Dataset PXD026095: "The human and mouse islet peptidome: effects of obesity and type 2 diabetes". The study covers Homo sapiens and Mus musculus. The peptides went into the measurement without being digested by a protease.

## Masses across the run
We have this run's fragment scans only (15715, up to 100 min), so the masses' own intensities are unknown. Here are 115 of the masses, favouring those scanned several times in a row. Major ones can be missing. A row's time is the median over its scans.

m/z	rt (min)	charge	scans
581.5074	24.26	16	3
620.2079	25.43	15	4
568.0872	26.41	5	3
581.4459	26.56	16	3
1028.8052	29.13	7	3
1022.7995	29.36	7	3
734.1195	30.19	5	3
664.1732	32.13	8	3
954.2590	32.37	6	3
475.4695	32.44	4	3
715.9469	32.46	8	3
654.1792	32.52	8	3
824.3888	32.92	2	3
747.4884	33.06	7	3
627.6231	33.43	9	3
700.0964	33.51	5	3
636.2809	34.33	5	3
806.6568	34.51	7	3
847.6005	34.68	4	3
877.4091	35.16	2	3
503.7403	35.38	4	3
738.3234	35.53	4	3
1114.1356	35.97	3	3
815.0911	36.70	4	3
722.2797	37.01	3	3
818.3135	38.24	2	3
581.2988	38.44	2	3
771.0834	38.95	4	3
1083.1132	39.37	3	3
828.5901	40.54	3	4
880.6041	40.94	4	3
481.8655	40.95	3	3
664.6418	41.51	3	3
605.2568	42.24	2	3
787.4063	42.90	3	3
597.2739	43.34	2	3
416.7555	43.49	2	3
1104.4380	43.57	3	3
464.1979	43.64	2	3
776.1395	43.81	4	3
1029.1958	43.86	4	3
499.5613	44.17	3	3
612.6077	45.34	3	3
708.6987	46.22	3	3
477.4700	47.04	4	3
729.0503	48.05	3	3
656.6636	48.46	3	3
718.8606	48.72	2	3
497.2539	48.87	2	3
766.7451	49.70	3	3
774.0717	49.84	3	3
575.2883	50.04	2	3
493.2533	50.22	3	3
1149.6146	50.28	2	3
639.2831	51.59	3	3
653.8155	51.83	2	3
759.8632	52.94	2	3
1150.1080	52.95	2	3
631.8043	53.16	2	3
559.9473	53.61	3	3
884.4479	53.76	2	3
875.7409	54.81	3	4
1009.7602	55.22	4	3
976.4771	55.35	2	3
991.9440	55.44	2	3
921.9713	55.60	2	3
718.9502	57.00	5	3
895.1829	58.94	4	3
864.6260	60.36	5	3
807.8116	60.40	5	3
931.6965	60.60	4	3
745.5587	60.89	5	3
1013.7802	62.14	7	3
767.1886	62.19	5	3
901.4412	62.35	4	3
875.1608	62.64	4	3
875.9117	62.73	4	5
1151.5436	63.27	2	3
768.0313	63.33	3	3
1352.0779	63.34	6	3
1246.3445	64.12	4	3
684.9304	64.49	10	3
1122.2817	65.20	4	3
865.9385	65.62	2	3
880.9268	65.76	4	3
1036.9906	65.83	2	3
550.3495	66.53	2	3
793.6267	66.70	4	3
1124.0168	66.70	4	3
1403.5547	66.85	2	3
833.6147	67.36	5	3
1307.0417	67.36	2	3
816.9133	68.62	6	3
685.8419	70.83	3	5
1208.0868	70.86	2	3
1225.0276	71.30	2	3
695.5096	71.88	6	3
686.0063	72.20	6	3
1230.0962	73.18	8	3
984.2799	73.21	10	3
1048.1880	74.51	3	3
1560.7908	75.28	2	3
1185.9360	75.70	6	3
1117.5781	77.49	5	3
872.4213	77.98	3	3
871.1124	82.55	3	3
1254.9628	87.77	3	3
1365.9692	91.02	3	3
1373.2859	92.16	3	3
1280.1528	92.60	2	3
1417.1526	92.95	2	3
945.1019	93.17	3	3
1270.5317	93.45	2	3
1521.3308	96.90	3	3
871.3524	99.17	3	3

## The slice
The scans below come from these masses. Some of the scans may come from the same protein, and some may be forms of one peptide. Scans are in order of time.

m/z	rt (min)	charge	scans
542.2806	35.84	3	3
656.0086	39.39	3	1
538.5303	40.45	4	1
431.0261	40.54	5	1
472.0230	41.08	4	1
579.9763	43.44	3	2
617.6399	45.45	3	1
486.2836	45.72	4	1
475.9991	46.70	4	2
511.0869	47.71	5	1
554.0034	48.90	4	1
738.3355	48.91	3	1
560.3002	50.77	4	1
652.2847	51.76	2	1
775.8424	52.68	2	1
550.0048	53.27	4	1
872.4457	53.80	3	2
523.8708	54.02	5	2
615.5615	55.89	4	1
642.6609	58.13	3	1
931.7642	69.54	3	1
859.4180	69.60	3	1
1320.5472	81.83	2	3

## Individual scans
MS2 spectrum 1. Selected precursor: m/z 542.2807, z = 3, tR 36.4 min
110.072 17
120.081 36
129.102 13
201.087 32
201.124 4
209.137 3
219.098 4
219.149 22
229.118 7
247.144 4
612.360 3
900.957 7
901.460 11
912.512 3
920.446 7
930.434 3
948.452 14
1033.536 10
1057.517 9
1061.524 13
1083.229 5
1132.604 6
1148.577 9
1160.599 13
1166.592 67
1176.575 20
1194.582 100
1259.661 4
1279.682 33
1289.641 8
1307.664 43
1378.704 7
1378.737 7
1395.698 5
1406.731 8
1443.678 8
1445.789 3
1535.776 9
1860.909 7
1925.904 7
Ranking:
- FVKQHLC(+57.02)GSHLVEA	90%
What each peak is: 219.098 = y2, 247.144 = b2, 1057.517 = b9, 1194.582 = b10, 1307.664 = b11, 1406.731 = b12, 1535.776 = b13, 201.087 = y2-H2O, 1176.575 = b10-H2O, 1289.641 = b11-H2O, 219.149 = a2, 1166.592 = a10, 1378.737 = a12, 201.124 = internal VE-CO, 229.118 = internal VE, 110.072 = immonium H, 120.081 = immonium F

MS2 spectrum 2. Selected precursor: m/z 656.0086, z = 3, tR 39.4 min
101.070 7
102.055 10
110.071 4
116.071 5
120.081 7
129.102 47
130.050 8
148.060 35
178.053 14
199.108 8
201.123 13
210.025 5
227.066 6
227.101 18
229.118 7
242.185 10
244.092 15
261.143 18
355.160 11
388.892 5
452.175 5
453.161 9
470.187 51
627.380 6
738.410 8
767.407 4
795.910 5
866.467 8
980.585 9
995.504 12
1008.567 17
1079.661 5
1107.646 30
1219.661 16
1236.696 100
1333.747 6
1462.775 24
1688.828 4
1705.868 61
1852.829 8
Ranking:
- LKAGEKPNGLVEPEQDLE	98%
What each peak is: 148.060 = y1, 261.143 = y2, 242.185 = b2, 627.380 = b6, 1107.646 = b11, 1236.696 = b12, 1333.747 = b13, 1462.775 = b14, 1705.868 = b16, 130.050 = y1-H2O, 1219.661 = b12-NH3, 1688.828 = b16-NH3, 199.108 = internal EP-CO, 201.123 = internal VE-CO, 227.101 = internal EP, 229.118 = internal VE, 244.092 = internal QD, 355.160 = internal PEQ, 470.187 = internal PEQD, 101.070 = immonium Q, 102.055 = immonium E

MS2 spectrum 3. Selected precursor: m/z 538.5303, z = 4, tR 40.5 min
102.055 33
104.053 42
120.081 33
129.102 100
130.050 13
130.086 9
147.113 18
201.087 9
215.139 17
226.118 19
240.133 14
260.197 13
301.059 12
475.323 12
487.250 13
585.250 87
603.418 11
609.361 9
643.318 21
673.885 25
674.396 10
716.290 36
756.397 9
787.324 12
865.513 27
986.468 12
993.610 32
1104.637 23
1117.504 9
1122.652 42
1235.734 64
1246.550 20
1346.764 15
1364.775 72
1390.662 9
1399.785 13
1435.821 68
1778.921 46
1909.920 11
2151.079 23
Ranking:
- (+42.01)-SDKPDMAEIEKFDKSKLK	99%
What each peak is: 147.113 = y1, 260.197 = y2, 475.323 = y4, 603.418 = y5, 865.513 = y7, 993.610 = y8, 1122.652 = y9, 1235.734 = y10, 1364.775 = y11, 1435.821 = y12, 1778.921 = y15, 130.050 = b1, 585.250 = b5, 716.290 = b6, 787.324 = b7, 129.102 = y1-H2O, 130.086 = y1-NH3, 1104.637 = y9-H2O, 609.361 = y10-H2O^2, 1346.764 = y11-H2O, 673.885 = y11-H2O^2, 102.055 = a1, 201.087 = internal AE, 104.053 = immonium M, 120.081 = immonium F

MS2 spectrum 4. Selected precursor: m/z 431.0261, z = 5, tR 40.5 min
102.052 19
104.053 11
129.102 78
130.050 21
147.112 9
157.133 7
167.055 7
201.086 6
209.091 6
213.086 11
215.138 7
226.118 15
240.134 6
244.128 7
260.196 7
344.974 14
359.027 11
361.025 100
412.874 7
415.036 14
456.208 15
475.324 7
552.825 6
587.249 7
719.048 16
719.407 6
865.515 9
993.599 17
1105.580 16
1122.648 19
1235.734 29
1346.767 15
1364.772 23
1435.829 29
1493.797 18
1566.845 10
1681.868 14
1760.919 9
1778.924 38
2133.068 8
Same neutral mass as scan 3, in a different charge state and at about the same time. Shared peaks include that scan's y4, y7, y8, y9, y10, y11, y12 and y15.
Ranking:
- (+42.01)-SDKPDMAEIEKFDKSKLK	99%
What each peak is: 147.112 = y1, 260.196 = y2, 475.324 = y4, 865.515 = y7, 993.599 = y8, 1122.648 = y9, 1235.734 = y10, 1364.772 = y11, 1435.829 = y12, 1566.845 = y13, 1681.868 = y14, 1778.924 = y15, 130.050 = b1, 129.102 = y1-H2O, 552.825 = y9-H2O^2, 1346.767 = y11-H2O, 1760.919 = y15-H2O, 201.086 = internal AE, 213.086 = internal PD, 244.128 = internal DK, 456.208 = internal DKPD, 104.053 = immonium M

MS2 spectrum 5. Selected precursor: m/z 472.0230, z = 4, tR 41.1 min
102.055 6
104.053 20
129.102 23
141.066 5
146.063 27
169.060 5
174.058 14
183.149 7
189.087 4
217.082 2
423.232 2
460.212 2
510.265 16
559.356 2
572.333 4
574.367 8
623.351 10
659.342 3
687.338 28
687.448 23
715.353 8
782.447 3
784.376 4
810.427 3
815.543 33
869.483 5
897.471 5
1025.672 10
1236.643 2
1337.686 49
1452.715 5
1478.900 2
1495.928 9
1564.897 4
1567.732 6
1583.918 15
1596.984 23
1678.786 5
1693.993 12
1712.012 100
Ranking:
- (+42.01)-MDTSRVQPIKLARVTK	90%
What each peak is: 574.367 = y5, 687.448 = y6, 815.543 = y7, 1025.672 = y9, 1495.928 = y13, 1596.984 = y14, 1712.012 = y15, 174.058 = b1, 129.102 = y1-H2O, 1478.900 = y13-NH3, 1693.993 = y15-H2O, 146.063 = a1, 189.087 = internal TS, 217.082 = internal DT, 460.212 = internal DTSR, 104.053 = immonium M
Likely also present: EGEDDPDRSMKLSFRT (4+, m/z 471.47): 423.232 = y3, 510.265 = y4, 623.351 = y5, 1337.686 = y11, 1452.715 = y12

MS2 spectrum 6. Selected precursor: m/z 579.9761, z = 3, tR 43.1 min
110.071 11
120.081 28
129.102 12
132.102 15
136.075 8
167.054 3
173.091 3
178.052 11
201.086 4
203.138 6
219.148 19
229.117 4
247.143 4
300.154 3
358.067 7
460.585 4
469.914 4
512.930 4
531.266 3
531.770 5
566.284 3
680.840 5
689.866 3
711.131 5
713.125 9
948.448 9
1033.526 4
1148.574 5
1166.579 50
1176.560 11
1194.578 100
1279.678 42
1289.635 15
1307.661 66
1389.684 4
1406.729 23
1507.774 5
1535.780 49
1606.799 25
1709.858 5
Against scan 1, the neutral mass is about 113.09 Da heavier. Recurring here: scan 1's b2, b10, b11, b12 and b13.
Ranking:
- FVKQHLC(+57.02)GSHLVEAL	90%
What each peak is: 132.102 = y1, 203.138 = y2, 247.143 = b2, 1194.578 = b10, 1307.661 = b11, 1406.729 = b12, 1535.780 = b13, 1606.799 = b14, 1176.560 = b10-H2O, 219.148 = a2, 1166.579 = a10, 1507.774 = a13, 173.091 = internal EA-CO, 201.086 = internal EA, 229.117 = internal VE, 300.154 = internal VEA, 110.071 = immonium H, 120.081 = immonium F

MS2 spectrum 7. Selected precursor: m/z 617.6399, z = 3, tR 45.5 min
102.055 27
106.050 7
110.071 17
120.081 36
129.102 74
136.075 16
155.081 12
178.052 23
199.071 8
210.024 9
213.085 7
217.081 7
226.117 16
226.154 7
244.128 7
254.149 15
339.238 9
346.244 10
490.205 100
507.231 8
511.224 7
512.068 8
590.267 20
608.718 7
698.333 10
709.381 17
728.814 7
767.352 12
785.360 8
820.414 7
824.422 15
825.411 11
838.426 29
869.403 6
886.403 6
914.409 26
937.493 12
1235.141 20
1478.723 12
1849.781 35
Ranking:
- (+42.01)-SDKPDLSEVETFDKAK	90%
What each peak is: 346.244 = y3, 709.381 = y6, 838.426 = y7, 937.493 = y8, 1478.723 = y13, 698.333 = b6, 785.360 = b7, 914.409 = b8, 507.231 = b9^2, 129.102 = y1-H2O, 820.414 = y7-H2O, 767.352 = b7-H2O, 102.055 = a1, 217.081 = a2, 120.081 = immonium F

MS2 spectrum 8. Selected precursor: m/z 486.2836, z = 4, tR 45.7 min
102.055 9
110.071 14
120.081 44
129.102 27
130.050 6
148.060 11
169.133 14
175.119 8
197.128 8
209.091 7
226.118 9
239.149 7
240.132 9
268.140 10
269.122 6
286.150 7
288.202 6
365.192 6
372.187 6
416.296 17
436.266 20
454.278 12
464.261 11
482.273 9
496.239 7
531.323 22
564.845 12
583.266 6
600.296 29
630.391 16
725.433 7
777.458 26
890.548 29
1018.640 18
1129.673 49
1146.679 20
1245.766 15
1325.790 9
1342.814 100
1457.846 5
Ranking:
- NKELDPVQKLFVDKIR	99%
What each peak is: 175.119 = y1, 288.202 = y2, 416.296 = y3, 531.323 = y4, 630.391 = y5, 777.458 = y6, 890.548 = y7, 1018.640 = y8, 1245.766 = y10, 1342.814 = y11, 1457.846 = y12, 372.187 = b3, 600.296 = b5, 1129.673 = y9-NH3, 564.845 = y9-H2O^2, 1325.790 = y11-NH3, 226.118 = b2-NH3, 583.266 = b5-NH3, 169.133 = internal PV-CO, 197.128 = internal PV, 102.055 = immonium E, 120.081 = immonium F

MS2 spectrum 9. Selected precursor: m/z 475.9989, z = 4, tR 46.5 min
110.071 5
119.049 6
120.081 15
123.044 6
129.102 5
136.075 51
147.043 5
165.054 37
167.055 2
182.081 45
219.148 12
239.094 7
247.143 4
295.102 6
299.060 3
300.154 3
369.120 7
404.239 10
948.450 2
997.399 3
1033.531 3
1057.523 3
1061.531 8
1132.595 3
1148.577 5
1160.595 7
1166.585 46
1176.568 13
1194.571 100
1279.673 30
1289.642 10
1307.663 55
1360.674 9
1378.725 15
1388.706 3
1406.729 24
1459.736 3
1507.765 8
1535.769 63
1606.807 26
Against scan 6, this peptide measures about 163.06 Da heavier. Shared peaks include scan 6's b2, b10, b11, b12, b13 and b14.
Ranking:
- FVKQHLC(+57.02)GSHLVEALY	99%
What each peak is: 182.081 = y1, 247.143 = b2, 1057.523 = b9, 1194.571 = b10, 1307.663 = b11, 1406.729 = b12, 1535.769 = b13, 1606.807 = b14, 1176.568 = b10-H2O, 1289.642 = b11-H2O, 1388.706 = b12-H2O, 219.148 = a2, 1166.585 = a10, 1279.673 = a11, 300.154 = internal VEA, 110.071 = immonium H, 120.081 = immonium F, 136.075 = immonium Y

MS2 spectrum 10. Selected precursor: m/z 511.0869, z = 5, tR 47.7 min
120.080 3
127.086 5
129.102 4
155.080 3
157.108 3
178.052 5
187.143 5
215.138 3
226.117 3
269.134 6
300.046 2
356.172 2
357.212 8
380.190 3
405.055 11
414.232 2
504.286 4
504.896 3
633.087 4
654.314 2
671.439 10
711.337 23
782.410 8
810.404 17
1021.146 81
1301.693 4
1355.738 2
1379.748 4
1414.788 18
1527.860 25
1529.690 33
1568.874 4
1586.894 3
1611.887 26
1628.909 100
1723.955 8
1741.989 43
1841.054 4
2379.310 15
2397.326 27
Ranking:
- GPVREGDVLTLLESEREARRLR	90%
What each peak is: 671.439 = y5, 1301.693 = y10, 1414.788 = y11, 1527.860 = y12, 1628.909 = y13, 1741.989 = y14, 1841.054 = y15, 2397.326 = y20, 155.080 = b2, 711.337 = b7, 356.172 = b7^2, 810.404 = b8, 1379.748 = b13, 157.108 = y1-H2O, 1611.887 = y13-NH3, 2379.310 = y20-H2O, 127.086 = a2, 782.410 = a8, 187.143 = internal LT-CO, 215.138 = internal LT, 654.314 = internal PVREGD

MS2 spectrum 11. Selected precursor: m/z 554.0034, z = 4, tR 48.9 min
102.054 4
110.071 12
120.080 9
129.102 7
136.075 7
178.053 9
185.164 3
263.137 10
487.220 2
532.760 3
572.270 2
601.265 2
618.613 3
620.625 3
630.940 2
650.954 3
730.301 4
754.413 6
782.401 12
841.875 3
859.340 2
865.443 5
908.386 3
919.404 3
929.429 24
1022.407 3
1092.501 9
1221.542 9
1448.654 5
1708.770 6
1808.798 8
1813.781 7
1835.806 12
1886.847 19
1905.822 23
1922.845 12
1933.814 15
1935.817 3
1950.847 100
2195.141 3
Ranking:
- HMRFPLM(+15.99)YEENSRENPF	85%
What each peak is: 263.137 = y2, 572.270 = b4, 782.401 = b6, 929.429 = b7, 1092.501 = b8, 1221.542 = b9, 1950.847 = b15, 650.954 = b15^3, 865.443 = b7-CH4SO, 1886.847 = b15-CH4SO, 1933.814 = b15-NH3, 754.413 = a6, 1922.845 = a15, 487.220 = internal ENSR, 102.054 = immonium E, 110.071 = immonium H, 120.080 = immonium F, 136.075 = immonium Y

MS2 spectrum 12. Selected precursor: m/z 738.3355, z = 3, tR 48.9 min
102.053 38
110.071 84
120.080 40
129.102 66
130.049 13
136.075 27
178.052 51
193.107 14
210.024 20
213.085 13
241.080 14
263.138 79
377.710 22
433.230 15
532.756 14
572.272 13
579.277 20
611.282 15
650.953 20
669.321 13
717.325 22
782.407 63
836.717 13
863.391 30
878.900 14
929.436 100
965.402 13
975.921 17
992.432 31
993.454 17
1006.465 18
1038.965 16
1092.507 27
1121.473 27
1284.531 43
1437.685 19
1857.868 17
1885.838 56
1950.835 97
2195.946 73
The same neutral mass as scan 11, in a different charge state and at about the same time. Shared peaks include that scan's b4, b6, b7, b8, b15 and y2.
Ranking:
- HMRFPLM(+15.99)YEENSRENPF	99%
What each peak is: 263.138 = y2, 863.391 = y7, 992.432 = y8, 1121.473 = y9, 1284.531 = y10, 572.272 = b4, 669.321 = b5, 782.407 = b6, 929.436 = b7, 1092.507 = b8, 1950.835 = b15, 975.921 = b15^2, 102.053 = immonium E, 110.071 = immonium H, 120.080 = immonium F, 136.075 = immonium Y

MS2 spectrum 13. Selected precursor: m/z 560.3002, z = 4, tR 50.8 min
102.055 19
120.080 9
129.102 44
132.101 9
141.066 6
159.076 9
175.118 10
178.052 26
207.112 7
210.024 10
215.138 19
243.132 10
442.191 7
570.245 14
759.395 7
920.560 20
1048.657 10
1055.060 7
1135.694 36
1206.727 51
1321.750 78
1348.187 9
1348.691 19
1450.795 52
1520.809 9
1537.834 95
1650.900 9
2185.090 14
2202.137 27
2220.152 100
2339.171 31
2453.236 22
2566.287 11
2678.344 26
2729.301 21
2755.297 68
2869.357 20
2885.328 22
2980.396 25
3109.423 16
Ranking:
- ESKDQLSEDASKVITYLRR	99%
What each peak is: 175.118 = y1, 920.560 = y7, 1048.657 = y8, 1135.694 = y9, 1206.727 = y10, 1321.750 = y11, 1450.795 = y12, 1537.834 = y13, 1650.900 = y14, 1055.060 = y18^2, 1520.809 = y13-NH3, 442.191 = b4-H2O, 570.245 = b5-H2O, 102.055 = a1, 141.066 = internal AS-H2O, 159.076 = internal AS, 215.138 = internal IT

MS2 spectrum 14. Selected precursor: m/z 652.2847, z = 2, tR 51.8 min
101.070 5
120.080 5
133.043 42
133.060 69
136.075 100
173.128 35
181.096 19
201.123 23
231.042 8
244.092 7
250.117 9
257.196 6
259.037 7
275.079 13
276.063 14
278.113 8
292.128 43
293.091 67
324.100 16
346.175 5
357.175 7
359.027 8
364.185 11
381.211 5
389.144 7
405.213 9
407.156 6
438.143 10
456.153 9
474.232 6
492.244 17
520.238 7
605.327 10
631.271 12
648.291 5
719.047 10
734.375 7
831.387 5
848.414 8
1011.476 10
Ranking:
- SLYQLENYC(+57.02)N	99%
What each peak is: 133.060 = y1, 293.091 = y2, 456.153 = y3, 201.123 = b2, 364.185 = b3, 492.244 = b4, 605.327 = b5, 734.375 = b6, 848.414 = b7, 1011.476 = b8, 275.079 = y2-H2O, 276.063 = y2-NH3, 438.143 = y3-H2O, 346.175 = b3-H2O, 474.232 = b4-H2O, 831.387 = b7-NH3, 173.128 = a2, 244.092 = internal EN, 250.117 = internal NY-CO, 278.113 = internal NY, 292.128 = internal YQ, 324.100 = internal YC(+57.02), 357.175 = internal LEN, 389.144 = internal ENY-H2O, 405.213 = internal LYQ, 407.156 = internal ENY, 520.238 = internal LENY, 101.070 = immonium Q, 133.043 = immonium C(cam), 136.075 = immonium Y

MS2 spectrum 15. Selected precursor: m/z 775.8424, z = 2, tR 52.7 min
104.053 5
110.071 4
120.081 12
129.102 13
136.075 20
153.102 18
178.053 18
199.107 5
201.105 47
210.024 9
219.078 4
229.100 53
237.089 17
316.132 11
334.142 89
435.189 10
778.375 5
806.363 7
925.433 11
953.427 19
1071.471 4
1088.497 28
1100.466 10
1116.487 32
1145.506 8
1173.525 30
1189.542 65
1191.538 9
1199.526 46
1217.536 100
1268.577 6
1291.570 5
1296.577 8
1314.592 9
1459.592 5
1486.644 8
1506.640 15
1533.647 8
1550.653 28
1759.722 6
Ranking:
- VC(+57.02)GERGFFYTPMS	99%
What each peak is: 237.089 = y2, 334.142 = y3, 435.189 = y4, 1291.570 = y11, 806.363 = b7, 953.427 = b8, 1116.487 = b9, 1217.536 = b10, 1314.592 = b11, 219.078 = y2-H2O, 316.132 = y3-H2O, 1199.526 = b10-H2O, 1296.577 = b11-H2O, 925.433 = a8, 1088.497 = a9, 1189.542 = a10, 199.107 = internal TP, 201.105 = internal PM-CO, 229.100 = internal PM, 104.053 = immonium M, 120.081 = immonium F, 136.075 = immonium Y

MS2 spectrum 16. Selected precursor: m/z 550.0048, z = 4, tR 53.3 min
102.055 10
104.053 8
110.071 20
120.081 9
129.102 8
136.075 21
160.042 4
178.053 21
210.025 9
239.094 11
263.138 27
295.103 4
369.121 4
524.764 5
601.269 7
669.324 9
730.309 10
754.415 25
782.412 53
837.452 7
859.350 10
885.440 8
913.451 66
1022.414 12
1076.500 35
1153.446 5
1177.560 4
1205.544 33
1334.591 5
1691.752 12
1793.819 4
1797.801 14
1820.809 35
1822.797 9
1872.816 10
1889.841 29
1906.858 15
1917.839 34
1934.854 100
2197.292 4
Compared with scan 11, this peptide measures about 15.99 Da lighter. Recurring here: scan 11's b6 and y2. Shifted by that mass: scan 11's b7 to 913.451, b8 to 1076.500, b9 to 1205.544, b15 to 1934.854.
Ranking:
- HMRFPLMYEENSRENPF	99%
What each peak is: 263.138 = y2, 669.324 = b5, 782.412 = b6, 913.451 = b7, 1076.500 = b8, 1205.544 = b9, 1334.591 = b10, 1691.752 = b13, 1820.809 = b14, 1934.854 = b15, 1917.839 = b15-NH3, 754.415 = a6, 1177.560 = a9, 1906.858 = a15, 102.055 = immonium E, 104.053 = immonium M, 110.071 = immonium H, 120.081 = immonium F, 136.075 = immonium Y

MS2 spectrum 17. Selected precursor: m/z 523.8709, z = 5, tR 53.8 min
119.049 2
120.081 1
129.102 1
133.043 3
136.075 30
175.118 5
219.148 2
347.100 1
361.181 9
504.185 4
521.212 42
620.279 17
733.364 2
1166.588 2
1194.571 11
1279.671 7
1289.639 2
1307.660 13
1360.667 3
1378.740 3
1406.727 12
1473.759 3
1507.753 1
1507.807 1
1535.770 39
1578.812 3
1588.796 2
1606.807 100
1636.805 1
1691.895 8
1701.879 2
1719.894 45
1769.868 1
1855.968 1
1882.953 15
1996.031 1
Against scan 9, this peptide measures about 714.35 Da heavier. Shared peaks include scan 9's b10, b11, b12, b13 and b14.
Ranking:
- FVKQHLC(+57.02)GSHLVEALYLVC(+57.02)GER	99%
What each peak is: 175.118 = y1, 361.181 = y3, 521.212 = y4, 620.279 = y5, 733.364 = y6, 1194.571 = b10, 1307.660 = b11, 1406.727 = b12, 1535.770 = b13, 1606.807 = b14, 1719.894 = b15, 1882.953 = b16, 1996.031 = b17, 504.185 = y4-NH3, 1289.639 = b11-H2O, 1588.796 = b14-H2O, 1701.879 = b15-H2O, 219.148 = a2, 1166.588 = a10, 1279.671 = a11, 1378.740 = a12, 1578.812 = a14, 1691.895 = a15, 347.100 = internal C(+57.02)GE, 120.081 = immonium F, 133.043 = immonium C(cam), 136.075 = immonium Y

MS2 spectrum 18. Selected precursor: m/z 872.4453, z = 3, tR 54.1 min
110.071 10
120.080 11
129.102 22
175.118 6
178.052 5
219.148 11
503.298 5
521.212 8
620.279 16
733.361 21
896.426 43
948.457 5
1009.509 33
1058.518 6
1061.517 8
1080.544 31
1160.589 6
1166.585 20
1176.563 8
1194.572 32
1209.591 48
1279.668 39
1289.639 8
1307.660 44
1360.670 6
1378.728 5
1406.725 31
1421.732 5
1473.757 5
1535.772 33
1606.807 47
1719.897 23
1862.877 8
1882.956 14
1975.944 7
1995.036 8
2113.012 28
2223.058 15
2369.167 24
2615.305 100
Same neutral mass as scan 17, in a different charge state and at about the same time. Shared peaks include that scan's b13, b14, b15, b16, y1, y4, y5 and y6.
Ranking:
- FVKQHLC(+57.02)GSHLVEALYLVC(+57.02)GER	99%
What each peak is: 175.118 = y1, 521.212 = y4, 620.279 = y5, 733.361 = y6, 896.426 = y7, 1009.509 = y8, 1080.544 = y9, 1209.591 = y10, 1421.732 = y12, 1862.877 = y16, 1975.944 = y17, 2113.012 = y18, 2369.167 = y20, 503.298 = b4, 1194.572 = b10, 1307.660 = b11, 1406.725 = b12, 1535.772 = b13, 1606.807 = b14, 1719.897 = b15, 1882.956 = b16, 2223.058 = y19-H2O, 1176.563 = b10-H2O, 1289.639 = b11-H2O, 219.148 = a2, 1166.585 = a10, 1279.668 = a11, 1378.728 = a12, 2615.305 = precursor, 110.071 = immonium H, 120.080 = immonium F

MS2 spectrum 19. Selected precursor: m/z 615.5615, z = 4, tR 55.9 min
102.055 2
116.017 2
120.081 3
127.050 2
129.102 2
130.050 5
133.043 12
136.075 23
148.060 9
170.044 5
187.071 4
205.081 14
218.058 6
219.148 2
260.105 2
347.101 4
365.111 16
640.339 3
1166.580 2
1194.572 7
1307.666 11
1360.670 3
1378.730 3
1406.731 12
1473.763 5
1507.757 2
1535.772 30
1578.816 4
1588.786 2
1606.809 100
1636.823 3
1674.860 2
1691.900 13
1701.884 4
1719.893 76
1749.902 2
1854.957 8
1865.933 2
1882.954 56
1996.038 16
Against scan 18, this peptide measures about 156.10 Da lighter. Recurring here: that scan's b10, b11, b12, b13, b14, b15 and b16. Moved by the same mass: that scan's y4 to 365.111 (y3 here).
Ranking:
- FVKQHLC(+57.02)GSHLVEALYLVC(+57.02)GE	99%
What each peak is: 148.060 = y1, 205.081 = y2, 365.111 = y3, 1194.572 = b10, 1307.666 = b11, 1406.731 = b12, 1535.772 = b13, 1606.809 = b14, 1719.893 = b15, 1882.954 = b16, 1996.038 = b17, 130.050 = y1-H2O, 187.071 = y2-H2O, 347.101 = y3-H2O, 1588.786 = b14-H2O, 1701.884 = b15-H2O, 1865.933 = b16-NH3, 219.148 = a2, 1166.580 = a10, 1378.730 = a12, 1578.816 = a14, 1691.900 = a15, 1854.957 = a16, 218.058 = internal C(+57.02)G, 260.105 = internal VC(+57.02), 102.055 = immonium E, 120.081 = immonium F, 133.043 = immonium C(cam), 136.075 = immonium Y

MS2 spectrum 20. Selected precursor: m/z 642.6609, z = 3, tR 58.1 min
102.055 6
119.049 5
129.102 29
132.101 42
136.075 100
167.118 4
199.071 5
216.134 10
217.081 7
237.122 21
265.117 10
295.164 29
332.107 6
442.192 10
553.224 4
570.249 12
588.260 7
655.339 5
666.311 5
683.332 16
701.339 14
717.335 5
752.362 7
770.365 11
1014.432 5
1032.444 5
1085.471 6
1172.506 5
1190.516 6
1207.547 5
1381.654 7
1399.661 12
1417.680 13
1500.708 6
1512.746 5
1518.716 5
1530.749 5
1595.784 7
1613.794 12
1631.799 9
Ranking:
- ESKDQLSEDASKVITYL	99%
What each peak is: 132.101 = y1, 295.164 = y2, 217.081 = b2, 588.260 = b5, 701.339 = b6, 1032.444 = b9, 1190.516 = b11, 1417.680 = b13, 1530.749 = b14, 1631.799 = b15, 199.071 = b2-H2O, 442.192 = b4-H2O, 570.249 = b5-H2O, 683.332 = b6-H2O, 770.365 = b7-H2O, 1014.432 = b9-H2O, 1085.471 = b10-H2O, 1172.506 = b11-H2O, 1399.661 = b13-H2O, 1512.746 = b14-H2O, 1613.794 = b15-H2O, 102.055 = a1, 216.134 = internal SK, 237.122 = internal TY-CO, 265.117 = internal TY, 332.107 = internal SED, 136.075 = immonium Y

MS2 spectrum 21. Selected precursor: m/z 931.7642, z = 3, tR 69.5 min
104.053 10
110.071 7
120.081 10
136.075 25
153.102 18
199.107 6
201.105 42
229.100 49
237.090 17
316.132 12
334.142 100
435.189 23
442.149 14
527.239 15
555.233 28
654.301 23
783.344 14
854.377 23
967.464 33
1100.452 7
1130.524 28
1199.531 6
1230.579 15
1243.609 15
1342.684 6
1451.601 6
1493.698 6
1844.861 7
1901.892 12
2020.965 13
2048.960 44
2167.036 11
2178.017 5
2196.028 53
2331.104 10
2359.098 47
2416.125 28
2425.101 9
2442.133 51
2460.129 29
Relative to scan 15, the neutral mass is about 1242.60 Da heavier. Shared peaks include scan 15's y2, y3 and y4. Shifted by that mass: that scan's b7 to 2048.960 (b18 here), b8 to 2196.028 (b19 here), b9 to 2359.098 (b20 here), b10 to 2460.129 (b21 here).
Ranking:
- C(+57.02)GSHLVEALYLVC(+57.02)GERGFFYTPMS	99%
What each peak is: 237.090 = y2, 334.142 = y3, 435.189 = y4, 1451.601 = y12, 442.149 = b4, 555.233 = b5, 654.301 = b6, 783.344 = b7, 854.377 = b8, 967.464 = b9, 1130.524 = b10, 1243.609 = b11, 1342.684 = b12, 1844.861 = b16, 1901.892 = b17, 2048.960 = b18, 2196.028 = b19, 2359.098 = b20, 2460.129 = b21, 1230.579 = b21^2, 316.132 = y3-H2O, 2178.017 = b19-H2O, 2442.133 = b21-H2O, 527.239 = a5, 2020.965 = a18, 2331.104 = a20, 199.107 = internal TP, 201.105 = internal PM-CO, 229.100 = internal PM, 104.053 = immonium M, 110.071 = immonium H, 120.081 = immonium F, 136.075 = immonium Y

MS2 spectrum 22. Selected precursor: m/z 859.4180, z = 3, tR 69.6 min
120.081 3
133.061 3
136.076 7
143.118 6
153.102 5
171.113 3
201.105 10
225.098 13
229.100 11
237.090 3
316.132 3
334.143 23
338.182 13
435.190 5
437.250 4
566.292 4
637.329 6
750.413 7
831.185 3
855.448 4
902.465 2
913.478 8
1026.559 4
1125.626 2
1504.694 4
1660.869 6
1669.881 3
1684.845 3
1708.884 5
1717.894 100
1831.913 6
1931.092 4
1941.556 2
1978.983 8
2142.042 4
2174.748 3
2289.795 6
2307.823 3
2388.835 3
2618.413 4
Against scan 21, the neutral mass is about 217.04 Da lighter. Shared peaks include scan 21's y2, y3 and y4. Shifted by that mass: scan 21's b7 to 566.292 (b5 here), b8 to 637.329 (b6 here), b9 to 750.413 (b7 here), b10 to 913.478 (b8 here), b11 to 1026.559 (b9 here).
Ranking:
- SHLVEALYLVC(+57.02)GERGFFYTPMS	99%
What each peak is: 237.090 = y2, 334.143 = y3, 435.190 = y4, 225.098 = b2, 338.182 = b3, 437.250 = b4, 566.292 = b5, 637.329 = b6, 750.413 = b7, 913.478 = b8, 1026.559 = b9, 1125.626 = b10, 1684.845 = b15, 1831.913 = b16, 1978.983 = b17, 2142.042 = b18, 316.132 = y3-H2O, 201.105 = internal PM-CO, 229.100 = internal PM, 120.081 = immonium F, 136.076 = immonium Y

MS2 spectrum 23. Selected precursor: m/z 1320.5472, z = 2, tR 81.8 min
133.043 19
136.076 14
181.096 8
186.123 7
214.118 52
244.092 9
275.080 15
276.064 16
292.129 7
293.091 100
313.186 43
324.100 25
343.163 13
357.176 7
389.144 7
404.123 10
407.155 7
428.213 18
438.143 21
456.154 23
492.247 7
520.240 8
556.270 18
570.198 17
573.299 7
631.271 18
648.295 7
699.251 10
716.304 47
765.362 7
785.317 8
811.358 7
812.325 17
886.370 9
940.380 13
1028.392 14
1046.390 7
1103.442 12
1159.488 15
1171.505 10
Ranking: no confident match

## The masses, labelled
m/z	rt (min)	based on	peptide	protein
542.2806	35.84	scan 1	FVKQHLC(+57.02)GSHLVEA	Ins2
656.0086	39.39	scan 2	LKAGEKPNGLVEPEQDLE	Scg2
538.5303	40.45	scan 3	(+42.01)-SDKPDMAEIEKFDKSKLK	Tmsb4x
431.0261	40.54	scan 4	(+42.01)-SDKPDMAEIEKFDKSKLK	Tmsb4x
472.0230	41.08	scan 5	(+42.01)-MDTSRVQPIKLARVTK	Rps28
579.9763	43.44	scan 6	FVKQHLC(+57.02)GSHLVEAL	Ins2
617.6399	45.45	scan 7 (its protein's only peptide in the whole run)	(+42.01)-SDKPDLSEVETFDKAK	Tmsb15l (rests on one peptide)
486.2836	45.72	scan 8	NKELDPVQKLFVDKIR	Atp5pf
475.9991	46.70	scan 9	FVKQHLC(+57.02)GSHLVEALY	Ins2
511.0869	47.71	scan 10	GPVREGDVLTLLESEREARRLR	Rps28
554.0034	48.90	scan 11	HMRFPLM(+15.99)YEENSRENPF	Scg2
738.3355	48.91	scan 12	HMRFPLM(+15.99)YEENSRENPF	Scg2
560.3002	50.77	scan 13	ESKDQLSEDASKVITYLRR	Scg2
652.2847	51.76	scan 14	SLYQLENYC(+57.02)N	Ins2 (or a close relative)
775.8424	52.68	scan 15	VC(+57.02)GERGFFYTPMS	Ins2
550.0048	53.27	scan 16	HMRFPLMYEENSRENPF	Scg2
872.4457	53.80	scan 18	FVKQHLC(+57.02)GSHLVEALYLVC(+57.02)GER	Ins2
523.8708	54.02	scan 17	FVKQHLC(+57.02)GSHLVEALYLVC(+57.02)GER	Ins2
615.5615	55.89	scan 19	FVKQHLC(+57.02)GSHLVEALYLVC(+57.02)GE	Ins2
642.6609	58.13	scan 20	ESKDQLSEDASKVITYL	Scg2
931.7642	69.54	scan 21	C(+57.02)GSHLVEALYLVC(+57.02)GERGFFYTPMS	Ins2
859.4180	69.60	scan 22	SHLVEALYLVC(+57.02)GERGFFYTPMS	Ins2
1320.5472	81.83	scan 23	unknown	-

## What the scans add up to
- Scans 1, 6, 9, 14, 15, 17, 18, 19, 21 and 22: 9 peptides of Insulin-2 (Ins2, P01326, Mus musculus). These scans cover residues 25-54 and 101-110 of its 110 residues. 1 of the peptides could also come from a close relative.
- Scans 2, 11, 12, 13, 16 and 20: 4 peptides of Secretogranin-2 (Scg2, Q03517, Mus musculus). These scans cover residues 165-181, 300-318 and 371-388 of its 617 residues.
- Scans 5 and 10: 2 peptides of Small ribosomal subunit protein eS28 (Rps28, P62858, Mus musculus). These scans cover residues 1-16 and 48-69 of its 69 residues.